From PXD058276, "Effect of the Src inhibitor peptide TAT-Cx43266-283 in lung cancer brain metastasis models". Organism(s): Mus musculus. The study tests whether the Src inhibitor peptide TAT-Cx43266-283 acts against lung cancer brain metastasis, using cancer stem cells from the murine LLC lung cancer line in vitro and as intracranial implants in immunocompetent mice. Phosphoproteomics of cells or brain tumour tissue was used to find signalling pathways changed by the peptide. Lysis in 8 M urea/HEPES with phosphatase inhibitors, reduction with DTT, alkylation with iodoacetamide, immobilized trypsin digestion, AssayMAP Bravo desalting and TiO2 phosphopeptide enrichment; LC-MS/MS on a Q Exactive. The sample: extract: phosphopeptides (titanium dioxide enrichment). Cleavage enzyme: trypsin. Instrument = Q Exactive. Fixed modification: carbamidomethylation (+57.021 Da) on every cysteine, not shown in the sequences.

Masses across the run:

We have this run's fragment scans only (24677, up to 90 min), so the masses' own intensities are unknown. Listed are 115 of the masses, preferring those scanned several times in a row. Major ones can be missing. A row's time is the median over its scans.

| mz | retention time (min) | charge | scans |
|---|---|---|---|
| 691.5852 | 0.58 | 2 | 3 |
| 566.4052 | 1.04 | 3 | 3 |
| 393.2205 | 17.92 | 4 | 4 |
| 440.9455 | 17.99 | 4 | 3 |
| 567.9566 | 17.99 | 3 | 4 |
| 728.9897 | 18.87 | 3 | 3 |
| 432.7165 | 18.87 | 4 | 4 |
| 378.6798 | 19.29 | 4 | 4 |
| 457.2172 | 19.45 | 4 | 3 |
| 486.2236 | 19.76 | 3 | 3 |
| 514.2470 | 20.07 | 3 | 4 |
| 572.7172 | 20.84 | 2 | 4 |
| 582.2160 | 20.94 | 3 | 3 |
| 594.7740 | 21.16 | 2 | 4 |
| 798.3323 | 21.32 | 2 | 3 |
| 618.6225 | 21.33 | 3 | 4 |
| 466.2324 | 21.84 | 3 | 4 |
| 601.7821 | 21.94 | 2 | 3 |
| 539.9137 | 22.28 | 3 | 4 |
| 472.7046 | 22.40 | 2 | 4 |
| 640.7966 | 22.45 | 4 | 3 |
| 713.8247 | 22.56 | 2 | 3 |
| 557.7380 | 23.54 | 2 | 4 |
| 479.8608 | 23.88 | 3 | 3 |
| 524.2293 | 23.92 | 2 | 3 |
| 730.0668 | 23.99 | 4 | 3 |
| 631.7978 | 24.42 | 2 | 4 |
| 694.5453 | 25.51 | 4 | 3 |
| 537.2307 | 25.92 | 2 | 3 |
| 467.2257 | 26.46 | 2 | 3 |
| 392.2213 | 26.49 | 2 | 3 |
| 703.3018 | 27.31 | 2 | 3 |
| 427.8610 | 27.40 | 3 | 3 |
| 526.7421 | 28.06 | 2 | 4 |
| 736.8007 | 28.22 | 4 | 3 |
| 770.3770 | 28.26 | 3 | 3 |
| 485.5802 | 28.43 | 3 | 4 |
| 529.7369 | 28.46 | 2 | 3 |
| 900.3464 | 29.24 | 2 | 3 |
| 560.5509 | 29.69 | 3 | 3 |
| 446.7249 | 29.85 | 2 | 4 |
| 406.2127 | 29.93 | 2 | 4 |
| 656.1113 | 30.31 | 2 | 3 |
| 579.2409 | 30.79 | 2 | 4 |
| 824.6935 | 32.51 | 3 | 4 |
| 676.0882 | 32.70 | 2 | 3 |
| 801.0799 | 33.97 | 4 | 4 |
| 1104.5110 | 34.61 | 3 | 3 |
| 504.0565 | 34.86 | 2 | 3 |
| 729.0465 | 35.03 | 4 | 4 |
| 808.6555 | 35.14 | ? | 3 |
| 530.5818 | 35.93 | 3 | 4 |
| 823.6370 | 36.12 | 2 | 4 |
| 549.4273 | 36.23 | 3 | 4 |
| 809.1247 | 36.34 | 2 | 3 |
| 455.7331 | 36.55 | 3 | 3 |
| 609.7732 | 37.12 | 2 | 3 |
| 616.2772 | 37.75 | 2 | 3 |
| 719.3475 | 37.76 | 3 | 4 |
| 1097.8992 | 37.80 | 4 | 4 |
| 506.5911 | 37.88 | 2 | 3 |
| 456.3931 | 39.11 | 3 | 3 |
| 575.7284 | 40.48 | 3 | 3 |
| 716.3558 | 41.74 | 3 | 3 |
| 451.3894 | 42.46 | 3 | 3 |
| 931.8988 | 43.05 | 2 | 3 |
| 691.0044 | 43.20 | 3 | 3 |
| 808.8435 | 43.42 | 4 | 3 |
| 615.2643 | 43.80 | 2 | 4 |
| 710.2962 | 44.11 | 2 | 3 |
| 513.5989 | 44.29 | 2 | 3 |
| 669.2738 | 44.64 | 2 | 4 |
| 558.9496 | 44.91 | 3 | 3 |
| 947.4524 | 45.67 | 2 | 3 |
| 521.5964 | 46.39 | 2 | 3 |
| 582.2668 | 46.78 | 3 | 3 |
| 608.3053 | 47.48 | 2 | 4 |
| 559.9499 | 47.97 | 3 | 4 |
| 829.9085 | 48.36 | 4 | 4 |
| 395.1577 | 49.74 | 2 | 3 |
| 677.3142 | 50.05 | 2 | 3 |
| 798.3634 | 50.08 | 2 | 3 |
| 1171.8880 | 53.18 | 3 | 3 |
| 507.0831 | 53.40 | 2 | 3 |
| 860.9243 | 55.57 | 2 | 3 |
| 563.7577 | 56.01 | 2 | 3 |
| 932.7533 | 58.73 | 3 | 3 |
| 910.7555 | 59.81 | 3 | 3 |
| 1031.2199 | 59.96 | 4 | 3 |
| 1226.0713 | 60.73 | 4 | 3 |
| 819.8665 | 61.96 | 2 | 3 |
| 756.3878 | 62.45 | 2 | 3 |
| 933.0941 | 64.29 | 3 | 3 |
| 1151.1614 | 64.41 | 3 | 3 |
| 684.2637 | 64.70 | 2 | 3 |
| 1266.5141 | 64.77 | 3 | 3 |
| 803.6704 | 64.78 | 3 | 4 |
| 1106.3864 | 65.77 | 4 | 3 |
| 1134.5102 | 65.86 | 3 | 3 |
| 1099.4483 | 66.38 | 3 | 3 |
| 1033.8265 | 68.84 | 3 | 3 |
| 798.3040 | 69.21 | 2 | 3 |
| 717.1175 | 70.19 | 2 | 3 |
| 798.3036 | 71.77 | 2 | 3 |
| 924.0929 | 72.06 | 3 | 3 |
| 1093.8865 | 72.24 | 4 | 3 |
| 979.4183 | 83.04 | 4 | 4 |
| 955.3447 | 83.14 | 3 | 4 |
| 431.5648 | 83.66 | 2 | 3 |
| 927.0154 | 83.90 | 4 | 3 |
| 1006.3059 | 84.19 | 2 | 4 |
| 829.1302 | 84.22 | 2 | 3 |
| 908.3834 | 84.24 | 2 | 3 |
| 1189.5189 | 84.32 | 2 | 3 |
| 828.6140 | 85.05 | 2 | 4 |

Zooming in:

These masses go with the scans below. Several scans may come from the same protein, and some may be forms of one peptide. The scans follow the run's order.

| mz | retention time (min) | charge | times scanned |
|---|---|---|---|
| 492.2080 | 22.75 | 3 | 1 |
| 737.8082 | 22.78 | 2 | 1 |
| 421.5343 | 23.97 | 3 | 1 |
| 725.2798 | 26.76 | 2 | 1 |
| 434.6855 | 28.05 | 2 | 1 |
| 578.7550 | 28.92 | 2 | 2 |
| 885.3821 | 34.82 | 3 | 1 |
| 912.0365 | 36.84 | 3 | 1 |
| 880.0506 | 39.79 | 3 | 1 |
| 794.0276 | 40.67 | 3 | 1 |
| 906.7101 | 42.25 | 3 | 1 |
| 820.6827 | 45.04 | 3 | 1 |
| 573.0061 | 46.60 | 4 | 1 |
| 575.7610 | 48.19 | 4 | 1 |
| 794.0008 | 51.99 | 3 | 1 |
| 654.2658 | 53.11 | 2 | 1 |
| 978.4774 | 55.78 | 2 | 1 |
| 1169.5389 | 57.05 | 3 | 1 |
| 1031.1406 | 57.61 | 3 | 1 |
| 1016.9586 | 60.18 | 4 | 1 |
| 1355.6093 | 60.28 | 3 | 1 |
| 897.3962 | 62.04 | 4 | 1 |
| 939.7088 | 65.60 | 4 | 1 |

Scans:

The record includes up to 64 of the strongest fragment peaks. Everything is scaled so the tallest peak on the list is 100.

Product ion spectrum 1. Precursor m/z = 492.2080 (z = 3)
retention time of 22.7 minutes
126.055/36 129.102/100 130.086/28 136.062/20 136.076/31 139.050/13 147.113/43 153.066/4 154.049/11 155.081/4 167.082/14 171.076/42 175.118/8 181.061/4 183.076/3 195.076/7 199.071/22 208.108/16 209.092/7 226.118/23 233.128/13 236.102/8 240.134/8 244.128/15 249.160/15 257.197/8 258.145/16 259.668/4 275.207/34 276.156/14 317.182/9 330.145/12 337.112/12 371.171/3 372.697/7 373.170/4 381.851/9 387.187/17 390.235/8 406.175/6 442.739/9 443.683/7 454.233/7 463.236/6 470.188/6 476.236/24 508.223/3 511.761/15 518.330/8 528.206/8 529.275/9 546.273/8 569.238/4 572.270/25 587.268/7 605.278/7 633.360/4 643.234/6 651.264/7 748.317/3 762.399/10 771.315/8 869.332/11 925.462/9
What each peak is: 147.113 y1 +K; 275.207 y2 +K; 390.235 y3 +D; 518.330 y4 +K; 259.668 y4^2; 633.360 y5 +D; 317.182 y5^2; 762.399 y6 +E; 925.462 y7 +Y; 463.236 y7^2; 511.761 y8^2 +P; 199.071 b2 +(pyro)-QS; 129.102 y1-H2O; 130.086 y1-NH3; 257.197 y2-H2O; 372.697 y6-H2O^2; 454.233 y7-H2O^2; 546.273 y9-H3PO4^2; 181.061 b2-H2O; 171.076 a2; 373.170 int EDK; 748.317 int PYEDKD; 136.076 immonium Y
Proposed sequence: (pyro)-QSSS(ph)PYEDKDKK
Chance of being right: 95%
Close rivals: none in contention

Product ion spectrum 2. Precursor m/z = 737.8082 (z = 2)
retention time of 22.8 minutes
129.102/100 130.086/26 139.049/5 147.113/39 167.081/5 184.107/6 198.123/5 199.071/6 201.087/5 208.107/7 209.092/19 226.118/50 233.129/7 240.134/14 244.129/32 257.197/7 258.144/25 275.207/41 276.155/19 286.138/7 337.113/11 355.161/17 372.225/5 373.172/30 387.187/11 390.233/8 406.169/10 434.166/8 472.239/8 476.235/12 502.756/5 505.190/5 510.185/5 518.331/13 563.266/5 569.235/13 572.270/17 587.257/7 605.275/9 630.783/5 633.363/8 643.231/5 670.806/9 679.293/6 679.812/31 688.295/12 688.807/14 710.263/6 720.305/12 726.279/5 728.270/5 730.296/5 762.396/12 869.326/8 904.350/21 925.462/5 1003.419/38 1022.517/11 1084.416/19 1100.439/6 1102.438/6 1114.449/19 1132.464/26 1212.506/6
Same neutral mass as scan 1, in a different charge state and at about the same time. Recurring here: scan 1's b2, y1, y2, y3, y4, y5, y6 and y7.
What each peak is: 147.113 y1 +K; 275.207 y2 +K; 390.233 y3 +D; 518.331 y4 +K; 633.363 y5 +D; 762.396 y6 +E; 925.462 y7 +Y; 1022.517 y8 +P; 199.071 b2 +(pyro)-QS; 129.102 y1-H2O; 130.086 y1-NH3; 257.197 y2-H2O; 372.225 y3-H2O; 502.756 y8-H2O^2; 1102.438 b10-H3PO4; 688.807 parent-H3PO4^2; 355.161 int EDK-H2O; 373.172 int EDK; 505.190 int PYED
Proposed sequence: (pyro)-QSSS(ph)PYEDKDKK
Chance of being right: 80%
Close rivals: (pyro)-QSS(ph)SPYEDKDKK (confidence 20%)
The site of the modification is ambiguous.

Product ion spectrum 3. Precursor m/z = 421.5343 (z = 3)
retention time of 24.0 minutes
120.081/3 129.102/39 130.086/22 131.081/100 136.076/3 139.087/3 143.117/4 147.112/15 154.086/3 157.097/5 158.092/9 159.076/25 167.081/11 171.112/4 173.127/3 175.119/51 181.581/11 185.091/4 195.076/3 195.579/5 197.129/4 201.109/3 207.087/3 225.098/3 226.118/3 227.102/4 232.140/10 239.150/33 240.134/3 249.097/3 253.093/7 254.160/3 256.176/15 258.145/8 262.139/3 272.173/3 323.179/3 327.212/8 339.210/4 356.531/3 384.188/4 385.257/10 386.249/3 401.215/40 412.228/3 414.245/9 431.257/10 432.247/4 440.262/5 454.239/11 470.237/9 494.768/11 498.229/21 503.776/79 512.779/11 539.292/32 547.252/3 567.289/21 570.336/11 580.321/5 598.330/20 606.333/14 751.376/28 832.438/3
What each peak is: 175.119 y1 +R; 401.215 y3 +PE; 201.109 y3^2; 159.076 b2 +SA; 258.145 b3 +V; 414.245 b4 +R; 598.330 b6 +PS; 158.092 y1-NH3; 384.188 y3-NH3; 470.237 y4-H3PO4; 567.289 y5-H3PO4; 751.376 y7-H3PO4; 454.239 y8-H3PO4^2; 503.776 y9-H3PO4^2; 539.292 y10-H3PO4^2; 240.134 b3-H2O; 580.321 b6-H2O; 131.081 a2; 386.249 a4; 570.336 a6; 143.117 int AV-CO; 157.097 int PS-CO; 167.081 int PS-H2O; 171.112 int AV; 185.091 int PS; 227.102 int PE; 254.160 int RP; 256.176 int VR; 327.212 int AVR; 440.262 int VRPS
Proposed sequence: SAVRPSPS(ph)PER
Chance of being right: 99%
Close rivals: none in contention

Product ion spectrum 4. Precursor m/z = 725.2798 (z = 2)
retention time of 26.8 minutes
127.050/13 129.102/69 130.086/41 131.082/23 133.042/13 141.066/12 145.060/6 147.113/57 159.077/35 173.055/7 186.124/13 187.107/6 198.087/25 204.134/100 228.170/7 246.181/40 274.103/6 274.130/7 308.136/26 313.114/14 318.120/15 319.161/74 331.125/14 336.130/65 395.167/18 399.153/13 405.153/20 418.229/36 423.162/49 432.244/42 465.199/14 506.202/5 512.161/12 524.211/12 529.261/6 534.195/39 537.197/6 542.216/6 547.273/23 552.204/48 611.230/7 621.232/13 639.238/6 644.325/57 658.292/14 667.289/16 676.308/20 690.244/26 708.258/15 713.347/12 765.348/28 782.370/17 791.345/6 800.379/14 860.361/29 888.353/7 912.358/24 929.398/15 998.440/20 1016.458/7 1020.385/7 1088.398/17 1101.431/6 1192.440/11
What each peak is: 147.113 y1 +K; 246.181 y2 +V; 432.244 y4 +GE; 547.273 y5 +D; 644.325 y6 +P; 336.130 b3 +(pyro)-QSH; 423.162 b4 +S; 552.204 b5 +E; 639.238 b6 +S; 129.102 y1-H2O; 130.086 y1-NH3; 228.170 y2-H2O; 529.261 y5-H2O; 713.347 y7-H3PO4; 800.379 y8-H3PO4; 1016.458 y10-H3PO4; 318.120 b3-H2O; 405.153 b4-H2O; 534.195 b5-H2O; 621.232 b6-H2O; 708.258 b7-H3PO4; 308.136 a3; 395.167 a4; 524.211 a5; 145.060 int DG-CO; 173.055 int DG; 399.153 int PDGE
Proposed sequence: (pyro)-QSHSESS(ph)PDGEVK
Chance of being right: 98%
Close rivals: none in contention

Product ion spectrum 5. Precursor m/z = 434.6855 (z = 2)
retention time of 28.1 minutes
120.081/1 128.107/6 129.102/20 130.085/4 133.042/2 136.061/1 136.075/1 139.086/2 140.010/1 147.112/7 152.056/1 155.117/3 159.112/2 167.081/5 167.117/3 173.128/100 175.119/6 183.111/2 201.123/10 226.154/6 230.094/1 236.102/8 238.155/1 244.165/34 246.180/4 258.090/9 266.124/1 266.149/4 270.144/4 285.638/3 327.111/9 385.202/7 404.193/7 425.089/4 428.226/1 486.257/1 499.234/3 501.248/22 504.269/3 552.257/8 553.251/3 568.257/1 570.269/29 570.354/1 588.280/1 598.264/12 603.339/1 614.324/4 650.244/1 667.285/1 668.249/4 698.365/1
What each peak is: 147.112 y1 +K; 244.165 y2 +P; 404.193 y3 +C; 501.248 y4 +P; 668.249 y5 +S(ph); 201.123 b2 +SI; 129.102 y1-H2O; 130.085 y1-NH3; 226.154 y2-H2O; 570.269 y5-H3PO4; 285.638 y5-H3PO4^2; 183.111 b2-H2O; 270.144 b3-H3PO4; 173.128 a2; 230.094 int PC-CO; 258.090 int PC; 425.089 int S(ph)PC; 133.042 immonium C(cam)
Proposed sequence: SIS(ph)PCPK
Chance of being right: 99%
Close rivals: none in contention

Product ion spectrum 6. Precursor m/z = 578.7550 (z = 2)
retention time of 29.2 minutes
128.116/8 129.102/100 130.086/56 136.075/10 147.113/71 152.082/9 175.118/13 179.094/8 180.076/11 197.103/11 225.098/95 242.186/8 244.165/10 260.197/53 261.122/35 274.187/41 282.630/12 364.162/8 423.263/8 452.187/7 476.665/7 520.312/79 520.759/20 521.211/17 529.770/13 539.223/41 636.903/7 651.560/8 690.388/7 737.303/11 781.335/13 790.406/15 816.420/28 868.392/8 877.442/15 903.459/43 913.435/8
What each peak is: 147.113 y1 +K; 260.197 y2 +L; 423.263 y3 +Y; 520.312 y4 +P; 225.098 b2 +HS; 129.102 y1-H2O; 130.086 y1-NH3; 242.186 y2-H2O; 690.388 y6-H3PO4; 452.187 b5-H2O; 539.223 b6-H3PO4; 197.103 a2; 529.770 parent-H3PO4^2; 261.122 int PY; 136.075 immonium Y
Proposed sequence: HSGSTS(ph)PYLK
Chance of being right: 80%
Close rivals: HSGS(ph)TSPYLK (confidence 10%); HSGST(ph)SPYLK (confidence 5%)
The site of the modification is ambiguous.

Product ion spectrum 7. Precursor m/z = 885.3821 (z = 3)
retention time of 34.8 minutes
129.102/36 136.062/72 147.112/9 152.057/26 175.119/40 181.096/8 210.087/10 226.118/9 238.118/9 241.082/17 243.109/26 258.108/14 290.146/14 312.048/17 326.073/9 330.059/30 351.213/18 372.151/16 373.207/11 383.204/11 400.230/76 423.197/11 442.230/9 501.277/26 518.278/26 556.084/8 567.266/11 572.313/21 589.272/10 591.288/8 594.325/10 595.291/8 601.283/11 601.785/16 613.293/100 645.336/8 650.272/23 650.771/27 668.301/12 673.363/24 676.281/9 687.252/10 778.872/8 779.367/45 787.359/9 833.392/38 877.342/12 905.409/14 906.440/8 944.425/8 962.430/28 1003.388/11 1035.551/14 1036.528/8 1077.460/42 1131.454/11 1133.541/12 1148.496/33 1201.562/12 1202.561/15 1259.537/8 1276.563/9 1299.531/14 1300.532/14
What each peak is: 175.119 y1 +R; 400.230 y3 +PQ; 501.277 y4 +T; 572.313 y5 +A; 673.363 y6 +T; 833.392 y7 +C; 962.430 y8 +E; 1077.460 y9 +D; 1148.496 y10 +A; 1276.563 y11 +Q; 326.073 b3 +SGT(ph); 676.281 b6 +PPR; 383.204 y3-NH3; 944.425 y8-H2O; 1259.537 y11-NH3; 351.213 int PPR; 442.230 int PGSVT
Proposed sequence: SGT(ph)PPRPGSVTNM(ox)QADECTATPQR
Chance of being right: 65%
Close rivals: S(ph)GTPPRPGSVTNM(ox)QADECTATPQR (confidence 35%)
The site of the modification is ambiguous.

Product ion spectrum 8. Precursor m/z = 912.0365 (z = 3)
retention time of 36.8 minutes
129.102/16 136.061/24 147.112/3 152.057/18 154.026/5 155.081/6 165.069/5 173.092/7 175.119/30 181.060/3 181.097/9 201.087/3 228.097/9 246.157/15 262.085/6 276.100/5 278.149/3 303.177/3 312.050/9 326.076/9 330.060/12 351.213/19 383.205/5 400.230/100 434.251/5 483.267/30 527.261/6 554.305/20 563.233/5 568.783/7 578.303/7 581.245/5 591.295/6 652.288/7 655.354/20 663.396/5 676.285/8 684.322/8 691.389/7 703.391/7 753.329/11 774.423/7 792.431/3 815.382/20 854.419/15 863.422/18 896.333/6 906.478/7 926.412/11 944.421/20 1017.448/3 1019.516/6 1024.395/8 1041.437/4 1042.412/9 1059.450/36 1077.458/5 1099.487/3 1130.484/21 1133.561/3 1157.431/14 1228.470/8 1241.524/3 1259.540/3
What each peak is: 175.119 y1 +R; 303.177 y2 +Q; 400.230 y3 +P; 581.245 y4 +T(ph); 652.288 y5 +A; 753.329 y6 +T; 1042.412 y8 +EC; 1157.431 y9 +D; 1228.470 y10 +A; 326.076 b3 +SGT(ph); 676.285 b6 +PPR; 383.205 y3-NH3; 483.267 y4-H3PO4; 563.233 y4-H2O; 554.305 y5-H3PO4; 655.354 y6-H3PO4; 815.382 y7-H3PO4; 896.333 y7-NH3; 944.421 y8-H3PO4; 1024.395 y8-H2O; 1059.450 y9-H3PO4; 1130.484 y10-H3PO4; 228.097 b3-H3PO4; 578.303 b6-H3PO4; 1019.516 b11-H3PO4; 1099.487 b11-H2O; 1133.561 b12-H3PO4; 155.081 int PG; 173.092 int TA; 262.085 int NM(ox); 276.100 int M(ox)Q; 351.213 int PPR
Proposed sequence: SGT(ph)PPRPGSVTNM(ox)QADECTAT(ph)PQR
Chance of being right: 80%
Close rivals: S(ph)GTPPRPGSVTNM(ox)QADECTAT(ph)PQR (confidence 20%)
The site of the modification is ambiguous.

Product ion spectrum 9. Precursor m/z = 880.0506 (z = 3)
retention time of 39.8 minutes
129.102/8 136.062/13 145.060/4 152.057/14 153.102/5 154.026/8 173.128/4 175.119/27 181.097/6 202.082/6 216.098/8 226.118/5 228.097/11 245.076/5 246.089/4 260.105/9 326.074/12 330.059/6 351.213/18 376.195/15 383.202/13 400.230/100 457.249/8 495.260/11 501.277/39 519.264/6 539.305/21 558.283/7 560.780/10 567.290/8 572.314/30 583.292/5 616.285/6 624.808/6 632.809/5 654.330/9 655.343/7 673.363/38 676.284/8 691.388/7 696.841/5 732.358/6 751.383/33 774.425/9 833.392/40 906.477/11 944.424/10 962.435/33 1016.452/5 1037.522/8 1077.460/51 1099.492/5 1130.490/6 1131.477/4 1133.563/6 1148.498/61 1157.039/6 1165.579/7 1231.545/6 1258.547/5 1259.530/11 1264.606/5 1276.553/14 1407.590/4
What each peak is: 175.119 y1 +R; 400.230 y3 +PQ; 501.277 y4 +T; 572.314 y5 +A; 673.363 y6 +T; 833.392 y7 +C; 962.435 y8 +E; 1077.460 y9 +D; 1148.498 y10 +A; 1276.553 y11 +Q; 1407.590 y12 +M; 1157.039 y21^2; 145.060 b2 +SG; 326.074 b3 +T(ph); 676.284 b6 +PPR; 1016.452 b10; 1231.545 b12 +TN; 383.202 y3-NH3; 944.424 y8-H2O; 1130.490 y10-H2O; 1131.477 y10-NH3; 1258.547 y11-H2O; 1259.530 y11-NH3; 228.097 b3-H3PO4; 1099.492 b11-H2O; 1133.563 b12-H3PO4; 567.290 b12-H3PO4^2; 1264.606 b13-H3PO4; 632.809 b13-H3PO4^2; 696.841 b14-H3PO4^2; 732.358 b15-H3PO4^2; 216.098 int TN; 226.118 int PQ; 245.076 int DE; 246.089 int NM; 260.105 int MQ; 351.213 int PPR
Proposed sequence: SGT(ph)PPRPGSVTNMQADECTATPQR
Chance of being right: 95%
Close rivals: none in contention

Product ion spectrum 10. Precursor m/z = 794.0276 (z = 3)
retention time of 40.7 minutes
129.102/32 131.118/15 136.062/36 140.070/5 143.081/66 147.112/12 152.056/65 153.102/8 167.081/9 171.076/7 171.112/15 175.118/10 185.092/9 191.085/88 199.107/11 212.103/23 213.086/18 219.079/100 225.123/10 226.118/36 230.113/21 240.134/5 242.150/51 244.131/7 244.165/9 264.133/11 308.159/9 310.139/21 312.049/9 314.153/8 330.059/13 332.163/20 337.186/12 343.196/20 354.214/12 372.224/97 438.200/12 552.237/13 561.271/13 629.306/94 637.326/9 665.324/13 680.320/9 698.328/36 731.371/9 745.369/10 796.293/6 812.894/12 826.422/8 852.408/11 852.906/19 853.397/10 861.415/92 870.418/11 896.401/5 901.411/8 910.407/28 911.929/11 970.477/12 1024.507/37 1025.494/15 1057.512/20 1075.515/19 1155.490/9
What each peak is: 147.112 y1 +K; 372.224 y3 +PQ; 629.306 y5 +PC; 796.293 y6 +S(ph); 1155.490 y10; 910.407 y16^2; 219.079 b2 +SM; 332.163 b3 +L; 561.271 b5 +QT; 870.418 b8 +PPD; 129.102 y1-H2O; 354.214 y3-H2O; 698.328 y6-H3PO4; 826.422 y7-H3PO4; 970.477 y9-H3PO4; 1057.512 y10-H3PO4; 812.894 y15-H3PO4^2; 861.415 y16-H3PO4^2; 901.411 y16-H2O^2; 911.929 y17-H3PO4^2; 314.153 b3-H2O; 852.408 b8-H2O; 191.085 a2; 171.112 int TP-CO; 185.092 int PD-CO; 199.107 int TP; 212.103 int QT-H2O; 213.086 int PD; 226.118 int PQ; 230.113 int QT; 242.150 int LQ; 310.139 int PPD; 343.196 int LQT; 438.200 int PPDQ; 552.237 int PPDQN; 665.324 int PPDQNL
Proposed sequence: SMLQTPPDQNLSGSKS(ph)PCPQK
Chance of being right: 98%
Close rivals: none in contention

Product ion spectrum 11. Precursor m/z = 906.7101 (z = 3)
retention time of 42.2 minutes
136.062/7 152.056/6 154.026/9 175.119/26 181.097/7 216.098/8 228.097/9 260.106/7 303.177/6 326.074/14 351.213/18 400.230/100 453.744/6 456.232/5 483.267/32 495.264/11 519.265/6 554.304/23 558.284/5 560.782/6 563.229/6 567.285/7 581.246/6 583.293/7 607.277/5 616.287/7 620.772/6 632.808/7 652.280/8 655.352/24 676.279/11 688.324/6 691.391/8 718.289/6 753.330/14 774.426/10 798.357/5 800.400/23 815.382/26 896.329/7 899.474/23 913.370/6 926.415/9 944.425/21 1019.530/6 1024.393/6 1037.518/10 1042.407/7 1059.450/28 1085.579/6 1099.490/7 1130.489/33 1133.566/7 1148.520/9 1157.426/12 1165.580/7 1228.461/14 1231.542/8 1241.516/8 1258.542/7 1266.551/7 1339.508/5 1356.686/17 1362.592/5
Against scan 9, this peptide measures about 79.98 Da heavier. Shared peaks include scan 9's b3, b6, b12, y1 and y3. Shifted by that mass: that scan's y4 to 581.246, y5 to 652.280, y6 to 753.330, y7 to 913.370, y8 to 1042.407.
What each peak is: 175.119 y1 +R; 303.177 y2 +Q; 400.230 y3 +P; 581.246 y4 +T(ph); 652.280 y5 +A; 753.330 y6 +T; 913.370 y7 +C; 1042.407 y8 +E; 1157.426 y9 +D; 1228.461 y10 +A; 326.074 b3 +SGT(ph); 676.279 b6 +PPR; 1231.542 b12; 1362.592 b13 +M; 483.267 y4-H3PO4; 563.229 y4-H2O; 554.304 y5-H3PO4; 655.352 y6-H3PO4; 815.382 y7-H3PO4; 896.329 y7-NH3; 944.425 y8-H3PO4; 1024.393 y8-H2O; 1059.450 y9-H3PO4; 1130.489 y10-H3PO4; 1258.542 y11-H3PO4; 1339.508 y11-NH3; 228.097 b3-H3PO4; 1019.530 b11-H3PO4; 1099.490 b11-H2O; 1133.566 b12-H3PO4; 567.285 b12-H3PO4^2; 607.277 b12-H2O^2; 632.808 b13-H3PO4^2; 216.098 int TN; 260.106 int MQ; 351.213 int PPR; 495.264 int PRPGS
Proposed sequence: SGT(ph)PPRPGSVTNMQADECTAT(ph)PQR
Chance of being right: 80%
Close rivals: S(ph)GTPPRPGSVTNMQADECTAT(ph)PQR (confidence 20%)
The site of the modification is ambiguous.

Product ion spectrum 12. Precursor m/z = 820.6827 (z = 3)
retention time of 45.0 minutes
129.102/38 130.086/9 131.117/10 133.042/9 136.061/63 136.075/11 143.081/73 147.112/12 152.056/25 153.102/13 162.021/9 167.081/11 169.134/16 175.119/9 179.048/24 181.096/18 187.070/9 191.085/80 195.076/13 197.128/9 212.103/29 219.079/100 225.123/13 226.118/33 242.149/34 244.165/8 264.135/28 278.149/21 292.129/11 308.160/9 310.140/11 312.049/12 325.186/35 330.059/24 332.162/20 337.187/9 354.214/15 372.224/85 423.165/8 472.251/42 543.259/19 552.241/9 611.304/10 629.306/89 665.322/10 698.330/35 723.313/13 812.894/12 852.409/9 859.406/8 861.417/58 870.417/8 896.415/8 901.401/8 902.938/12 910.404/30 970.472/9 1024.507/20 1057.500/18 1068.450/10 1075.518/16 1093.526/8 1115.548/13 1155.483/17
Relative to scan 10, this peptide measures about 79.97 Da heavier. Recurring here: scan 10's b2, b3, y1, y3, y5, y10 and y16^2.
What each peak is: 147.112 y1 +K; 372.224 y3 +PQ; 629.306 y5 +PC; 1068.450 y9; 1155.483 y10 +S; 910.404 y16^2; 219.079 b2 +SM; 332.162 b3 +L; 129.102 y1-H2O; 130.086 y1-NH3; 354.214 y3-H2O; 698.330 y6-H3PO4; 970.472 y9-H3PO4; 1057.500 y10-H3PO4; 812.894 y15-H3PO4^2; 861.417 y16-H3PO4^2; 901.401 y16-H2O^2; 543.259 b5-H3PO4; 191.085 a2; 226.118 int PQ; 242.149 int LQ; 310.140 int PPD; 423.165 int LQT(ph); 552.241 int PPDQN; 665.322 int PPDQNL; 133.042 immonium C(cam)
Proposed sequence: SMLQT(ph)PPDQNLSGSKS(ph)PCPQK
Chance of being right: 95%
Close rivals: none in contention

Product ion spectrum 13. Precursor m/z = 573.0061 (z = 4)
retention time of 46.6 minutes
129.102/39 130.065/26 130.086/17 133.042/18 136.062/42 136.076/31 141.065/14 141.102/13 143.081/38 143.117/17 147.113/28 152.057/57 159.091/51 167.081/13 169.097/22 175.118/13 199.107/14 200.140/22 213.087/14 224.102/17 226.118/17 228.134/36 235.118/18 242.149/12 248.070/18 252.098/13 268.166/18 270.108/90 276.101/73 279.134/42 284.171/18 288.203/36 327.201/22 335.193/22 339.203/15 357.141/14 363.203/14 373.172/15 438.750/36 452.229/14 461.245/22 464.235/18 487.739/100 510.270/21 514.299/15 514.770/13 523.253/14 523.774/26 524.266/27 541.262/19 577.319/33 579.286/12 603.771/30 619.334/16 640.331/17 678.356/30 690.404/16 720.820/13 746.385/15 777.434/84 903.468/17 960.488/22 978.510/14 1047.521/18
What each peak is: 147.113 y1 +K; 284.171 y2 +H; 510.270 y4 +PE; 143.081 b2 +AA; 373.172 b4 +ET; 541.262 b6 +PA; 640.331 b7 +V; 129.102 y1-H2O; 130.086 y1-NH3; 579.286 y5-H3PO4; 678.356 y6-H3PO4; 903.468 y8-H3PO4; 960.488 y9-H3PO4; 1047.521 y10-H3PO4; 524.266 y10-H3PO4^2; 523.253 b6-H2O; 242.149 int AVA; 268.166 int PAV; 339.203 int PAVA; 133.042 immonium C(cam); 159.091 immonium W
Proposed sequence: AAETPAVASCWSGPQVS(ph)PEHK
Chance of being right: 95%
Close rivals: none in contention

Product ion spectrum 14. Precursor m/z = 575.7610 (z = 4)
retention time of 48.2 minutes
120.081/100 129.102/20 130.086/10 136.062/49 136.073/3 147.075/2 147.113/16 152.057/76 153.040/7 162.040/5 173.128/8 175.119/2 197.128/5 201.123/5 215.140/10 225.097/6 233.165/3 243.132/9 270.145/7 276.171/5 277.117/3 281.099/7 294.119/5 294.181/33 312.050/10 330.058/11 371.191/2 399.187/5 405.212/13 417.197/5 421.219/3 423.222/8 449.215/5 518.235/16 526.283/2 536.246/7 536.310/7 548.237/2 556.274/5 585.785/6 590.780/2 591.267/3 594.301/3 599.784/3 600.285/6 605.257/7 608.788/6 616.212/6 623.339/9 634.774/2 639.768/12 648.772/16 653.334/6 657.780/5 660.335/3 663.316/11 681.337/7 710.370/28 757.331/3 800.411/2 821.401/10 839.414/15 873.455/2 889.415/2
What each peak is: 147.113 y1 +K; 294.181 y2 +F; 423.222 y3 +E; 536.310 y4 +L; 623.339 y5 +S; 710.370 y6 +S; 839.414 y7 +E; 556.274 y14^3; 243.132 b2 +EL; 657.780 b11^2; 129.102 y1-H2O; 130.086 y1-NH3; 276.171 y2-H2O; 405.212 y3-H2O; 821.401 y7-H2O; 449.215 b4-H2O; 536.246 b5-H3PO4; 616.212 b5-H2O; 548.237 b9-H2O^2; 605.257 b10-H2O^2; 608.788 b11-H3PO4^2; 648.772 b11-H2O^2; 215.140 a2; 173.128 int LS-CO; 201.123 int LS; 225.097 int SH; 277.117 int FE; 417.197 int ESSL; 594.301 int PPREN; 120.081 immonium F
Proposed sequence: ELSHS(ph)PPRENSFESSLEFK
Chance of being right: 55%
Close rivals: ELS(ph)HSPPRENSFESSLEFK (confidence 40%)
The site of the modification is ambiguous.

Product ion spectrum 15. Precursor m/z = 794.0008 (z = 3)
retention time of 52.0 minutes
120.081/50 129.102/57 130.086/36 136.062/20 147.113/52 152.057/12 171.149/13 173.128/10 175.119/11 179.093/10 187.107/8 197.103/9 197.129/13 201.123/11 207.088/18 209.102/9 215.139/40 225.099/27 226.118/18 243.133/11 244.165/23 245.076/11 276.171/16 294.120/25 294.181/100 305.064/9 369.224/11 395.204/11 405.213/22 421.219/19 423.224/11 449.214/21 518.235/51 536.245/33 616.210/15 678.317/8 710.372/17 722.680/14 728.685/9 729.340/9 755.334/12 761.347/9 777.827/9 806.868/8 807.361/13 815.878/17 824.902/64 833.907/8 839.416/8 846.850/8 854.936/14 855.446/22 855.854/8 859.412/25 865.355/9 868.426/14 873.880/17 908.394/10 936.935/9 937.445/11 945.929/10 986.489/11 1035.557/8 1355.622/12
What each peak is: 147.113 y1 +K; 294.181 y2 +F; 423.224 y3 +E; 710.372 y6 +SSL; 839.416 y7 +E; 986.489 y8 +F; 243.133 b2 +EL; 129.102 y1-H2O; 130.086 y1-NH3; 276.171 y2-H2O; 405.213 y3-H2O; 824.902 y14-H3PO4^2; 868.426 y15-H3PO4^2; 908.394 y15-H2O^2; 449.214 b4-H3PO4; 536.245 b5-H3PO4; 616.210 b5-H2O; 215.139 a2; 761.347 parent-H3PO4^3; 173.128 int SL-CO; 197.103 int HS-CO; 201.123 int SL; 207.088 int HS-H2O; 225.099 int HS; 305.064 int S(ph)H; 120.081 immonium F
Proposed sequence: ELS(ph)HSPPRENS(ph)FESSLEFK
Chance of being right: 60%
Close rivals: ELSHS(ph)PPRENS(ph)FESSLEFK (confidence 35%)
The site of the modification is ambiguous.

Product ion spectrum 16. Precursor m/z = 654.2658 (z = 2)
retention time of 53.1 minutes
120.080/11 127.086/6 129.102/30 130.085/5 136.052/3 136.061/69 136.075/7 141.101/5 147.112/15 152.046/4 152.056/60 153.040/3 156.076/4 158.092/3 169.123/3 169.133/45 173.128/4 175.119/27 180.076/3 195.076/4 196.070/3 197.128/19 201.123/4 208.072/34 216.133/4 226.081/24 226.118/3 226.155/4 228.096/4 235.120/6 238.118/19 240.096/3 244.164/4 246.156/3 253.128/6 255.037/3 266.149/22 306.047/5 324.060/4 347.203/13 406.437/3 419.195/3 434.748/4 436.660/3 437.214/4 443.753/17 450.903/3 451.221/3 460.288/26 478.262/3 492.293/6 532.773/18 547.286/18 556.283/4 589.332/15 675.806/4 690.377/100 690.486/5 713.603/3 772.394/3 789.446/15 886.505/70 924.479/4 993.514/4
What each peak is: 175.119 y1 +R; 246.156 y2 +A; 347.203 y3 +T; 460.288 y4 +L; 589.332 y5 +E; 690.377 y6 +T; 789.446 y7 +V; 886.505 y8 +P; 443.753 y8^2; 255.037 b2 +S(ph)S; 158.092 y1-NH3; 434.748 y8-H2O^2; 478.262 y9-H3PO4^2; 324.060 b3-H3PO4
Proposed sequence: S(ph)SS(ph)PVTELTAR
Chance of being right: 50%
Close rivals: SS(ph)S(ph)PVTELTAR (confidence 45%)
The site of the modification is ambiguous.

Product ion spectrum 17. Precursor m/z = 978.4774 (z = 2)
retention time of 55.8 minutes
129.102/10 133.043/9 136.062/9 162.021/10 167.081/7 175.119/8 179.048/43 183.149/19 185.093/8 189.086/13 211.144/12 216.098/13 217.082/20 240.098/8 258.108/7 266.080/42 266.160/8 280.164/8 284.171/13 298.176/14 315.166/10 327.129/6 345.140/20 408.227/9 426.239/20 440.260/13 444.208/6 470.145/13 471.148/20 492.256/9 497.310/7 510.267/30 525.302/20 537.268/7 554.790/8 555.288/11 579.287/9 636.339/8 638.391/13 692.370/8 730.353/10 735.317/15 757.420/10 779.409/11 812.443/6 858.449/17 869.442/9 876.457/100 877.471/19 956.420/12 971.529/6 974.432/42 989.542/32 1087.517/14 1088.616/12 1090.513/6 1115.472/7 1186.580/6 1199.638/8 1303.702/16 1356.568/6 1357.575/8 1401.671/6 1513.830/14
What each peak is: 284.171 y2 +HK; 510.267 y4 +PE; 974.432 y8; 1087.517 y9 +L; 1186.580 y10 +V; 1401.671 y12 +SQ; 217.082 b2 +SE; 345.140 b3 +Q; 869.442 b8; 129.102 y1-H2O; 266.160 y2-H2O; 492.256 y4-H2O; 579.287 y5-H3PO4; 692.370 y6-H3PO4; 779.409 y7-H3PO4; 876.457 y8-H3PO4; 956.420 y8-H2O; 989.542 y9-H3PO4; 1088.616 y10-H3PO4; 1303.702 y12-H3PO4; 1513.830 y14-H3PO4; 757.420 y14-H3PO4^2; 327.129 b3-H2O; 537.268 b5-H2O; 189.086 a2; 167.081 int PS-H2O; 183.149 int PL-CO; 185.093 int PS; 211.144 int PL; 216.098 int SQ; 240.098 int EQ-H2O; 258.108 int EQ; 280.164 int PLS-H2O; 298.176 int PLS; 315.166 int SQV; 525.302 int PLSQV; 638.391 int PLSQVL
Proposed sequence: SEQPLSQVLPSLS(ph)PEHK
Chance of being right: 99%
Close rivals: none in contention

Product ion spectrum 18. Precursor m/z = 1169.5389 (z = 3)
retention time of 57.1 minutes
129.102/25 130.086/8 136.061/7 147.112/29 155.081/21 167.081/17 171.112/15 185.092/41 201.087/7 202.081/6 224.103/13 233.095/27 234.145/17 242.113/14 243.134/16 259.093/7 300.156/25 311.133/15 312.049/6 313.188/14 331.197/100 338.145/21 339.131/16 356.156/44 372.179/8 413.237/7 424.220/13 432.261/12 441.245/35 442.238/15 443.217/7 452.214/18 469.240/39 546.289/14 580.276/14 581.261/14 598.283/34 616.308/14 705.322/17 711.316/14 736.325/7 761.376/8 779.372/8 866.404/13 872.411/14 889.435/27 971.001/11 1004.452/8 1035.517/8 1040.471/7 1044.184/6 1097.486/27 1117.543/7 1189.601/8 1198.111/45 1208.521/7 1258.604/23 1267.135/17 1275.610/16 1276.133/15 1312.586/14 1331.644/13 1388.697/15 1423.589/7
What each peak is: 147.112 y1 +K; 234.145 y2 +S; 331.197 y3 +P; 546.289 y5 +SQ; 761.376 y7 +SQ; 889.435 y8 +Q; 1004.452 y9 +D; 1117.543 y10 +L; 1275.610 y12 +SA; 1388.697 y13 +L; 971.001 y18^2; 1035.517 y19^2 +E; 1198.111 y22^2 +PEV; 129.102 y1-H2O; 130.086 y1-NH3; 313.188 y3-H2O; 441.245 y4-H2O; 872.411 y8-NH3; 1189.601 y22-NH3^2; 1276.133 y24-H3PO4^2; 711.316 b7-H2O; 233.095 a2; 155.081 int PG; 167.081 int PS-H2O; 171.112 int AV; 185.092 int PS; 202.081 int SN; 224.103 int PGS-H2O; 242.113 int PGS; 243.134 int IE; 259.093 int EE; 300.156 int ALD; 356.156 int PGSN; 469.240 int PGSNI; 598.283 int PGSNIE
Proposed sequence: EMPGSNIESS(ph)PEVEERPAVLSALDQSQSQPSK
Chance of being right: 70%
Close rivals: EMPGSNIES(ph)SPEVEERPAVLSALDQSQSQPSK (confidence 20%)
The site of the modification is ambiguous.

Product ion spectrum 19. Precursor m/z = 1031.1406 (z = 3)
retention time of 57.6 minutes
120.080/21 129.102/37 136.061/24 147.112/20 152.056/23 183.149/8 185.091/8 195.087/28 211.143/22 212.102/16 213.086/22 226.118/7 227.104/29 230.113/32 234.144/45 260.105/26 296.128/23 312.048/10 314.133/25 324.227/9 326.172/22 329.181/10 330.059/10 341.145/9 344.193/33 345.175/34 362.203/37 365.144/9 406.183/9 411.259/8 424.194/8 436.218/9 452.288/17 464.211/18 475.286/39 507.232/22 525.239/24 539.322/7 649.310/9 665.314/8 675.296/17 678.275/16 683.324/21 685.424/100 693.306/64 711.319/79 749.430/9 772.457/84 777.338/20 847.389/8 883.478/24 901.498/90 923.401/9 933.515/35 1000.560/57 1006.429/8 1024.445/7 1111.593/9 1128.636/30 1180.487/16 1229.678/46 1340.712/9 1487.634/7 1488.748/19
What each peak is: 147.112 y1 +K; 234.144 y2 +S; 362.203 y3 +Q; 475.286 y4 +L; 685.424 y6 +PL; 772.457 y7 +S; 901.498 y8 +E; 1000.560 y9 +V; 1128.636 y10 +Q; 1229.678 y11 +T; 1488.748 y13 +MQ; 195.087 b2 +GH; 424.194 b4 +TQ; 525.239 b5 +T; 711.319 b6 +W; 923.401 b8 +PD; 1024.445 b9 +T; 129.102 y1-H2O; 344.193 y3-H2O; 345.175 y3-NH3; 883.478 y8-H2O; 1111.593 y10-NH3; 1340.712 y12-NH3; 406.183 b4-H2O; 507.232 b5-H2O; 693.306 b6-H2O; 1006.429 b9-H2O; 1180.487 b11-H3PO4; 683.324 a6; 183.149 int PL-CO; 185.091 int SP; 211.143 int PL; 212.102 int TQ-H2O; 213.086 int PD; 227.104 int PE; 230.113 int TQ; 260.105 int MQ; 314.133 int PDT; 324.227 int PLL; 326.172 int PEV; 329.181 int TQV; 411.259 int SPLL; 452.288 int PLLQ
Proposed sequence: GHTQTWPDTSS(ph)PEVMQTQVESPLLQSK
Chance of being right: 70%
Close rivals: GHTQTWPDTS(ph)SPEVMQTQVESPLLQSK (confidence 30%)
The site of the modification is ambiguous.

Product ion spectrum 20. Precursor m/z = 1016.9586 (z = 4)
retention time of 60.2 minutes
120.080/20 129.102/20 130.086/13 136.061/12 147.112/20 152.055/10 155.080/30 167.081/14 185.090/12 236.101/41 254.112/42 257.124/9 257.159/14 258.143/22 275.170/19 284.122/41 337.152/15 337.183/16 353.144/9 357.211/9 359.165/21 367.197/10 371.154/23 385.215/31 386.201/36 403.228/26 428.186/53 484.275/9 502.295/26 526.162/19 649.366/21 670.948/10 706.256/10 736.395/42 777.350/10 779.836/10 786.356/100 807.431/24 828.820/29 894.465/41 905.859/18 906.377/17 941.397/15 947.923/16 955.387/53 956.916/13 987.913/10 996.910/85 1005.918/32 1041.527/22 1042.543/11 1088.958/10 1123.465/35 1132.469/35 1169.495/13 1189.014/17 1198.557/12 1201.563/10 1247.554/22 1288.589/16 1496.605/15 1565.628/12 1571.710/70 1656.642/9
What each peak is: 147.112 y1 +K; 275.170 y2 +Q; 403.228 y3 +Q; 502.295 y4 +V; 649.366 y5 +F; 736.395 y6 +S; 807.431 y7 +A; 894.465 y8 +S; 1041.527 y9 +F; 1201.563 y10 +C; 1288.589 y11 +S; 1571.710 y14 +PGE; 786.356 y14^2; 359.165 b3 +SRD; 526.162 b4 +S(ph); 1496.605 b14; 1656.642 b15 +C; 828.820 b15^2; 905.859 b17^2 +PG; 955.387 b18^2 +V; 1005.918 b19^2 +T; 670.948 b19^3; 1247.554 b24^2; 129.102 y1-H2O; 130.086 y1-NH3; 257.159 y2-H2O; 258.143 y2-NH3; 385.215 y3-H2O; 386.201 y3-NH3; 777.350 y14-H2O^2; 428.186 b4-H3PO4; 706.256 b6-H2O; 779.836 b15-H3PO4^2; 996.910 b19-H2O^2; 1088.958 b21-H2O^2; 1132.469 b22-H2O^2; 1189.014 b23-H2O^2; 1198.557 b24-H3PO4^2; 155.080 int PG; 167.081 int PS-H2O; 185.090 int PS; 257.124 int QQ; 284.122 int PGE; 371.154 int PGES; 484.275 int PSSIV; 120.080 immonium F
Proposed sequence: SRDS(ph)PTGSSGSFHLCPGVTPSSIVPGESCFSASFVQQK
Chance of being right: 98%
Close rivals: none in contention

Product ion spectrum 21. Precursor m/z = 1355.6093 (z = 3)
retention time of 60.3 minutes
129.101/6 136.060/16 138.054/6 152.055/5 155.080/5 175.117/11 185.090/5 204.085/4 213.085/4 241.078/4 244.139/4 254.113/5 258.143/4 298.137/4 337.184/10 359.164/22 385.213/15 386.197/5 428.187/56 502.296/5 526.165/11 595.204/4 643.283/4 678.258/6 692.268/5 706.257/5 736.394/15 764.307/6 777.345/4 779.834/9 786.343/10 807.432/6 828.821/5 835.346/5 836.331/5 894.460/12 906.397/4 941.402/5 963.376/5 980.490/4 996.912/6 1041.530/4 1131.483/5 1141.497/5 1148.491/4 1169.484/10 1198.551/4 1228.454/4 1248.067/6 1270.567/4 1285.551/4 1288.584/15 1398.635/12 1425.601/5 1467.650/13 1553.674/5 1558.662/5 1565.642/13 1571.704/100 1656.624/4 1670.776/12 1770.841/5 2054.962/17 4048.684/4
The same neutral mass as scan 20, in a different charge state and at about the same time. Shared peaks include scan 20's b15^2, y4, y6, y7, y8, y9, y11 and y14.
What each peak is: 502.296 y4; 736.394 y6 +SF; 807.432 y7 +A; 894.460 y8 +S; 1041.530 y9 +F; 1288.584 y11 +SC; 1571.704 y14 +PGE; 1670.776 y15 +V; 2054.962 y19; 244.139 b2 +SR; 359.164 b3 +D; 526.165 b4 +S(ph); 692.268 b13^2; 1656.624 b15 +LC; 828.821 b15^2; 129.101 y1-H2O; 258.143 y2-NH3; 386.197 y3-NH3; 1270.567 y11-H2O; 1553.674 y14-H2O; 777.345 y14-H2O^2; 428.187 b4-H3PO4; 706.257 b6-H2O; 1148.491 b12-H3PO4; 1228.454 b12-H2O; 1285.551 b13-H3PO4; 643.283 b13-H3PO4^2; 1398.635 b14-H3PO4; 1558.662 b15-H3PO4; 779.834 b15-H3PO4^2; 906.397 b18-H3PO4^2; 996.912 b19-H2O^2; 1198.551 b24-H3PO4^2; 155.080 int PG; 185.090 int PS
Proposed sequence: SRDS(ph)PTGSSGSFHLCPGVTPSSIVPGESCFSASFVQQK
Chance of being right: 90%
Close rivals: none in contention

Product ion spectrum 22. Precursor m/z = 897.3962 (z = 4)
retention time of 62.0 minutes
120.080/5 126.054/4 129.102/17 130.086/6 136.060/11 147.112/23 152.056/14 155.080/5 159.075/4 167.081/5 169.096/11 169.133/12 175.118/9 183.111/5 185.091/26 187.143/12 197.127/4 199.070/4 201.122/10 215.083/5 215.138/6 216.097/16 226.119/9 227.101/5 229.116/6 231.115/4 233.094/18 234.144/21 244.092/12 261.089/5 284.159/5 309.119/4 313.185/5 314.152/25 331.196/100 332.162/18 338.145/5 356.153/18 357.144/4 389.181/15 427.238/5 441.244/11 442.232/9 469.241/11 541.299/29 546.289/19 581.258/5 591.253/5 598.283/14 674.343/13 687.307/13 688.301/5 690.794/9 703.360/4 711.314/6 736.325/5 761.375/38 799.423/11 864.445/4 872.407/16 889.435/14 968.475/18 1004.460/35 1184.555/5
What each peak is: 147.112 y1 +K; 234.144 y2 +S; 331.196 y3 +P; 546.289 y5 +SQ; 674.343 y6 +Q; 761.375 y7 +S; 889.435 y8 +Q; 1004.460 y9 +D; 261.089 b2 +EM; 129.102 y1-H2O; 130.086 y1-NH3; 313.185 y3-H2O; 441.244 y4-H2O; 442.232 y4-NH3; 872.407 y8-NH3; 711.314 b7-H3PO4; 233.094 a2; 155.080 int PG; 159.075 int SA; 167.081 int PS-H2O; 169.096 int PA; 183.111 int LS-H2O; 185.091 int PS; 201.122 int LS; 216.097 int QS; 226.119 int QP; 227.101 int PE; 229.116 int EV; 244.092 int DQ
Proposed sequence: EMPGS(ph)NIESS(ph)PEVEERPAVLSALDQSQSQPSK
Chance of being right: 35%
Close rivals: EMPGSNIES(ph)S(ph)PEVEERPAVLSALDQSQSQPSK (confidence 25%); EMPGSNIESS(ph)PEVEERPAVLS(ph)ALDQSQSQPSK (confidence 15%); EMPGS(ph)NIES(ph)SPEVEERPAVLSALDQSQSQPSK (confidence 10%)
The site of the modification is ambiguous.

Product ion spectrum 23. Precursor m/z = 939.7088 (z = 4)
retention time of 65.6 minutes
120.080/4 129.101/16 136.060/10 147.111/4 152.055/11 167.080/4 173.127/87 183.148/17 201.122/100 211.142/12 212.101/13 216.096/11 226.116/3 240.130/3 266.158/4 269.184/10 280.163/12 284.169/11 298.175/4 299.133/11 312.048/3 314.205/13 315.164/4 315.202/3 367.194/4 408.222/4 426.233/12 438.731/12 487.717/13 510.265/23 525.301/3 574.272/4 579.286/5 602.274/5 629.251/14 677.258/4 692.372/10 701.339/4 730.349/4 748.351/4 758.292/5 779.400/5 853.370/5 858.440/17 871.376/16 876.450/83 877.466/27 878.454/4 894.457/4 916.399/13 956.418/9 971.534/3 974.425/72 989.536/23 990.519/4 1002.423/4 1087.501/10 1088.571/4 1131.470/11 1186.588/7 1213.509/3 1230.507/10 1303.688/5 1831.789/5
Compared with scan 17, this peptide measures about 1799.87 Da heavier. Shared peaks include that scan's y2, y4, y8, y9 and y10.
What each peak is: 147.111 y1 +K; 284.169 y2 +H; 510.265 y4 +PE; 677.258 y5 +S(ph); 974.425 y8 +PSL; 487.717 y8^2; 1087.501 y9 +L; 1186.588 y10 +V; 701.339 y12^2 +SQ; 201.122 b2 +SL; 314.205 b3 +L; 525.301 b5 +PN; 129.101 y1-H2O; 266.158 y2-H2O; 579.286 y5-H3PO4; 692.372 y6-H3PO4; 779.400 y7-H3PO4; 876.450 y8-H3PO4; 956.418 y8-H2O; 438.731 y8-H3PO4^2; 989.536 y9-H3PO4; 1303.688 y12-H3PO4; 173.127 a2; 183.148 int LP-CO; 211.142 int LP; 212.101 int PN; 216.096 int SQ; 226.116 int QP; 280.163 int PLS-H2O; 298.175 int PLS; 299.133 int PNS; 315.164 int SQV; 426.233 int QPLS; 629.251 int PNSSQD
Proposed sequence: SLLPNSSQDELMEVEKSEQPLSQVLPSLS(ph)PEHK
Chance of being right: 90%
Close rivals: none in contention

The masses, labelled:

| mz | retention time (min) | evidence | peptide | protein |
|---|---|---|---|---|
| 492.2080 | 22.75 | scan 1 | (pyro)-QSSS(ph)PYEDKDKK | Srrm2 |
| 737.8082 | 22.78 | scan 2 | (pyro)-QSSS(ph)PYEDKDKK (site uncertain) | Srrm2 |
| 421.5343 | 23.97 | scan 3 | SAVRPSPS(ph)PER | Srrm2 |
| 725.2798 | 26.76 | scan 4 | (pyro)-QSHSESS(ph)PDGEVK | Srrm2 |
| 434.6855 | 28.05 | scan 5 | SIS(ph)PCPK | Srrm2 |
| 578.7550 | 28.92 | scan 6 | HSGSTS(ph)PYLK (site uncertain) | Srrm2 |
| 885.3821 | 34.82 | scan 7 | SGT(ph)PPRPGSVTNM(ox)QADECTATPQR (site uncertain) | Srrm2 |
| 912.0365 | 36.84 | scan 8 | SGT(ph)PPRPGSVTNM(ox)QADECTAT(ph)PQR (site uncertain) | Srrm2 |
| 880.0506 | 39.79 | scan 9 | SGT(ph)PPRPGSVTNMQADECTATPQR | Srrm2 |
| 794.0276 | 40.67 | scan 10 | SMLQTPPDQNLSGSKS(ph)PCPQK | Srrm2 |
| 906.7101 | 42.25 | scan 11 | SGT(ph)PPRPGSVTNMQADECTAT(ph)PQR (site uncertain) | Srrm2 |
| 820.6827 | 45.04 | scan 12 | SMLQT(ph)PPDQNLSGSKS(ph)PCPQK | Srrm2 |
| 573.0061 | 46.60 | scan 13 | AAETPAVASCWSGPQVS(ph)PEHK | Srrm2 |
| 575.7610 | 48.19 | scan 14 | ELSHS(ph)PPRENSFESSLEFK (site uncertain) | Srrm2 |
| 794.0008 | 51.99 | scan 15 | ELS(ph)HSPPRENS(ph)FESSLEFK (site uncertain) | Srrm2 |
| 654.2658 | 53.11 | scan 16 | S(ph)SS(ph)PVTELTAR (site uncertain) | Srrm2 |
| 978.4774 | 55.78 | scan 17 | SEQPLSQVLPSLS(ph)PEHK | Srrm2 |
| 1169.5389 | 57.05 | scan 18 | EMPGSNIESS(ph)PEVEERPAVLSALDQSQSQPSK (site uncertain) | Srrm2 |
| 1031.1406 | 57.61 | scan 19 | GHTQTWPDTSS(ph)PEVMQTQVESPLLQSK (site uncertain) | Srrm2 |
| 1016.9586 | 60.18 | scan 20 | SRDS(ph)PTGSSGSFHLCPGVTPSSIVPGESCFSASFVQQK | Srrm2 |
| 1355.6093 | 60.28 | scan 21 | SRDS(ph)PTGSSGSFHLCPGVTPSSIVPGESCFSASFVQQK | Srrm2 |
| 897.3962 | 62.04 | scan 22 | EMPGS(ph)NIESS(ph)PEVEERPAVLSALDQSQSQPSK (only a guess) | Srrm2, if the peptide is right |
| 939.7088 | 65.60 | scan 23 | SLLPNSSQDELMEVEKSEQPLSQVLPSLS(ph)PEHK | Srrm2 |

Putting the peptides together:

- Scans 1, 2, 3, 4, 5, 6, 7, 8, 9, 10, 11, 12, 13, 14, 15, 16, 17, 18, 19, 20, 21 and 23: 15 peptides of Serine/arginine repetitive matrix protein 2 (Srrm2, Q8BTI8). These scans cover residues 330-341, 344-354, 821-857, 926-932, 959-1054, 1066-1076 and 1188-1292 of its 2703 residues. Scan 22 may belong here too.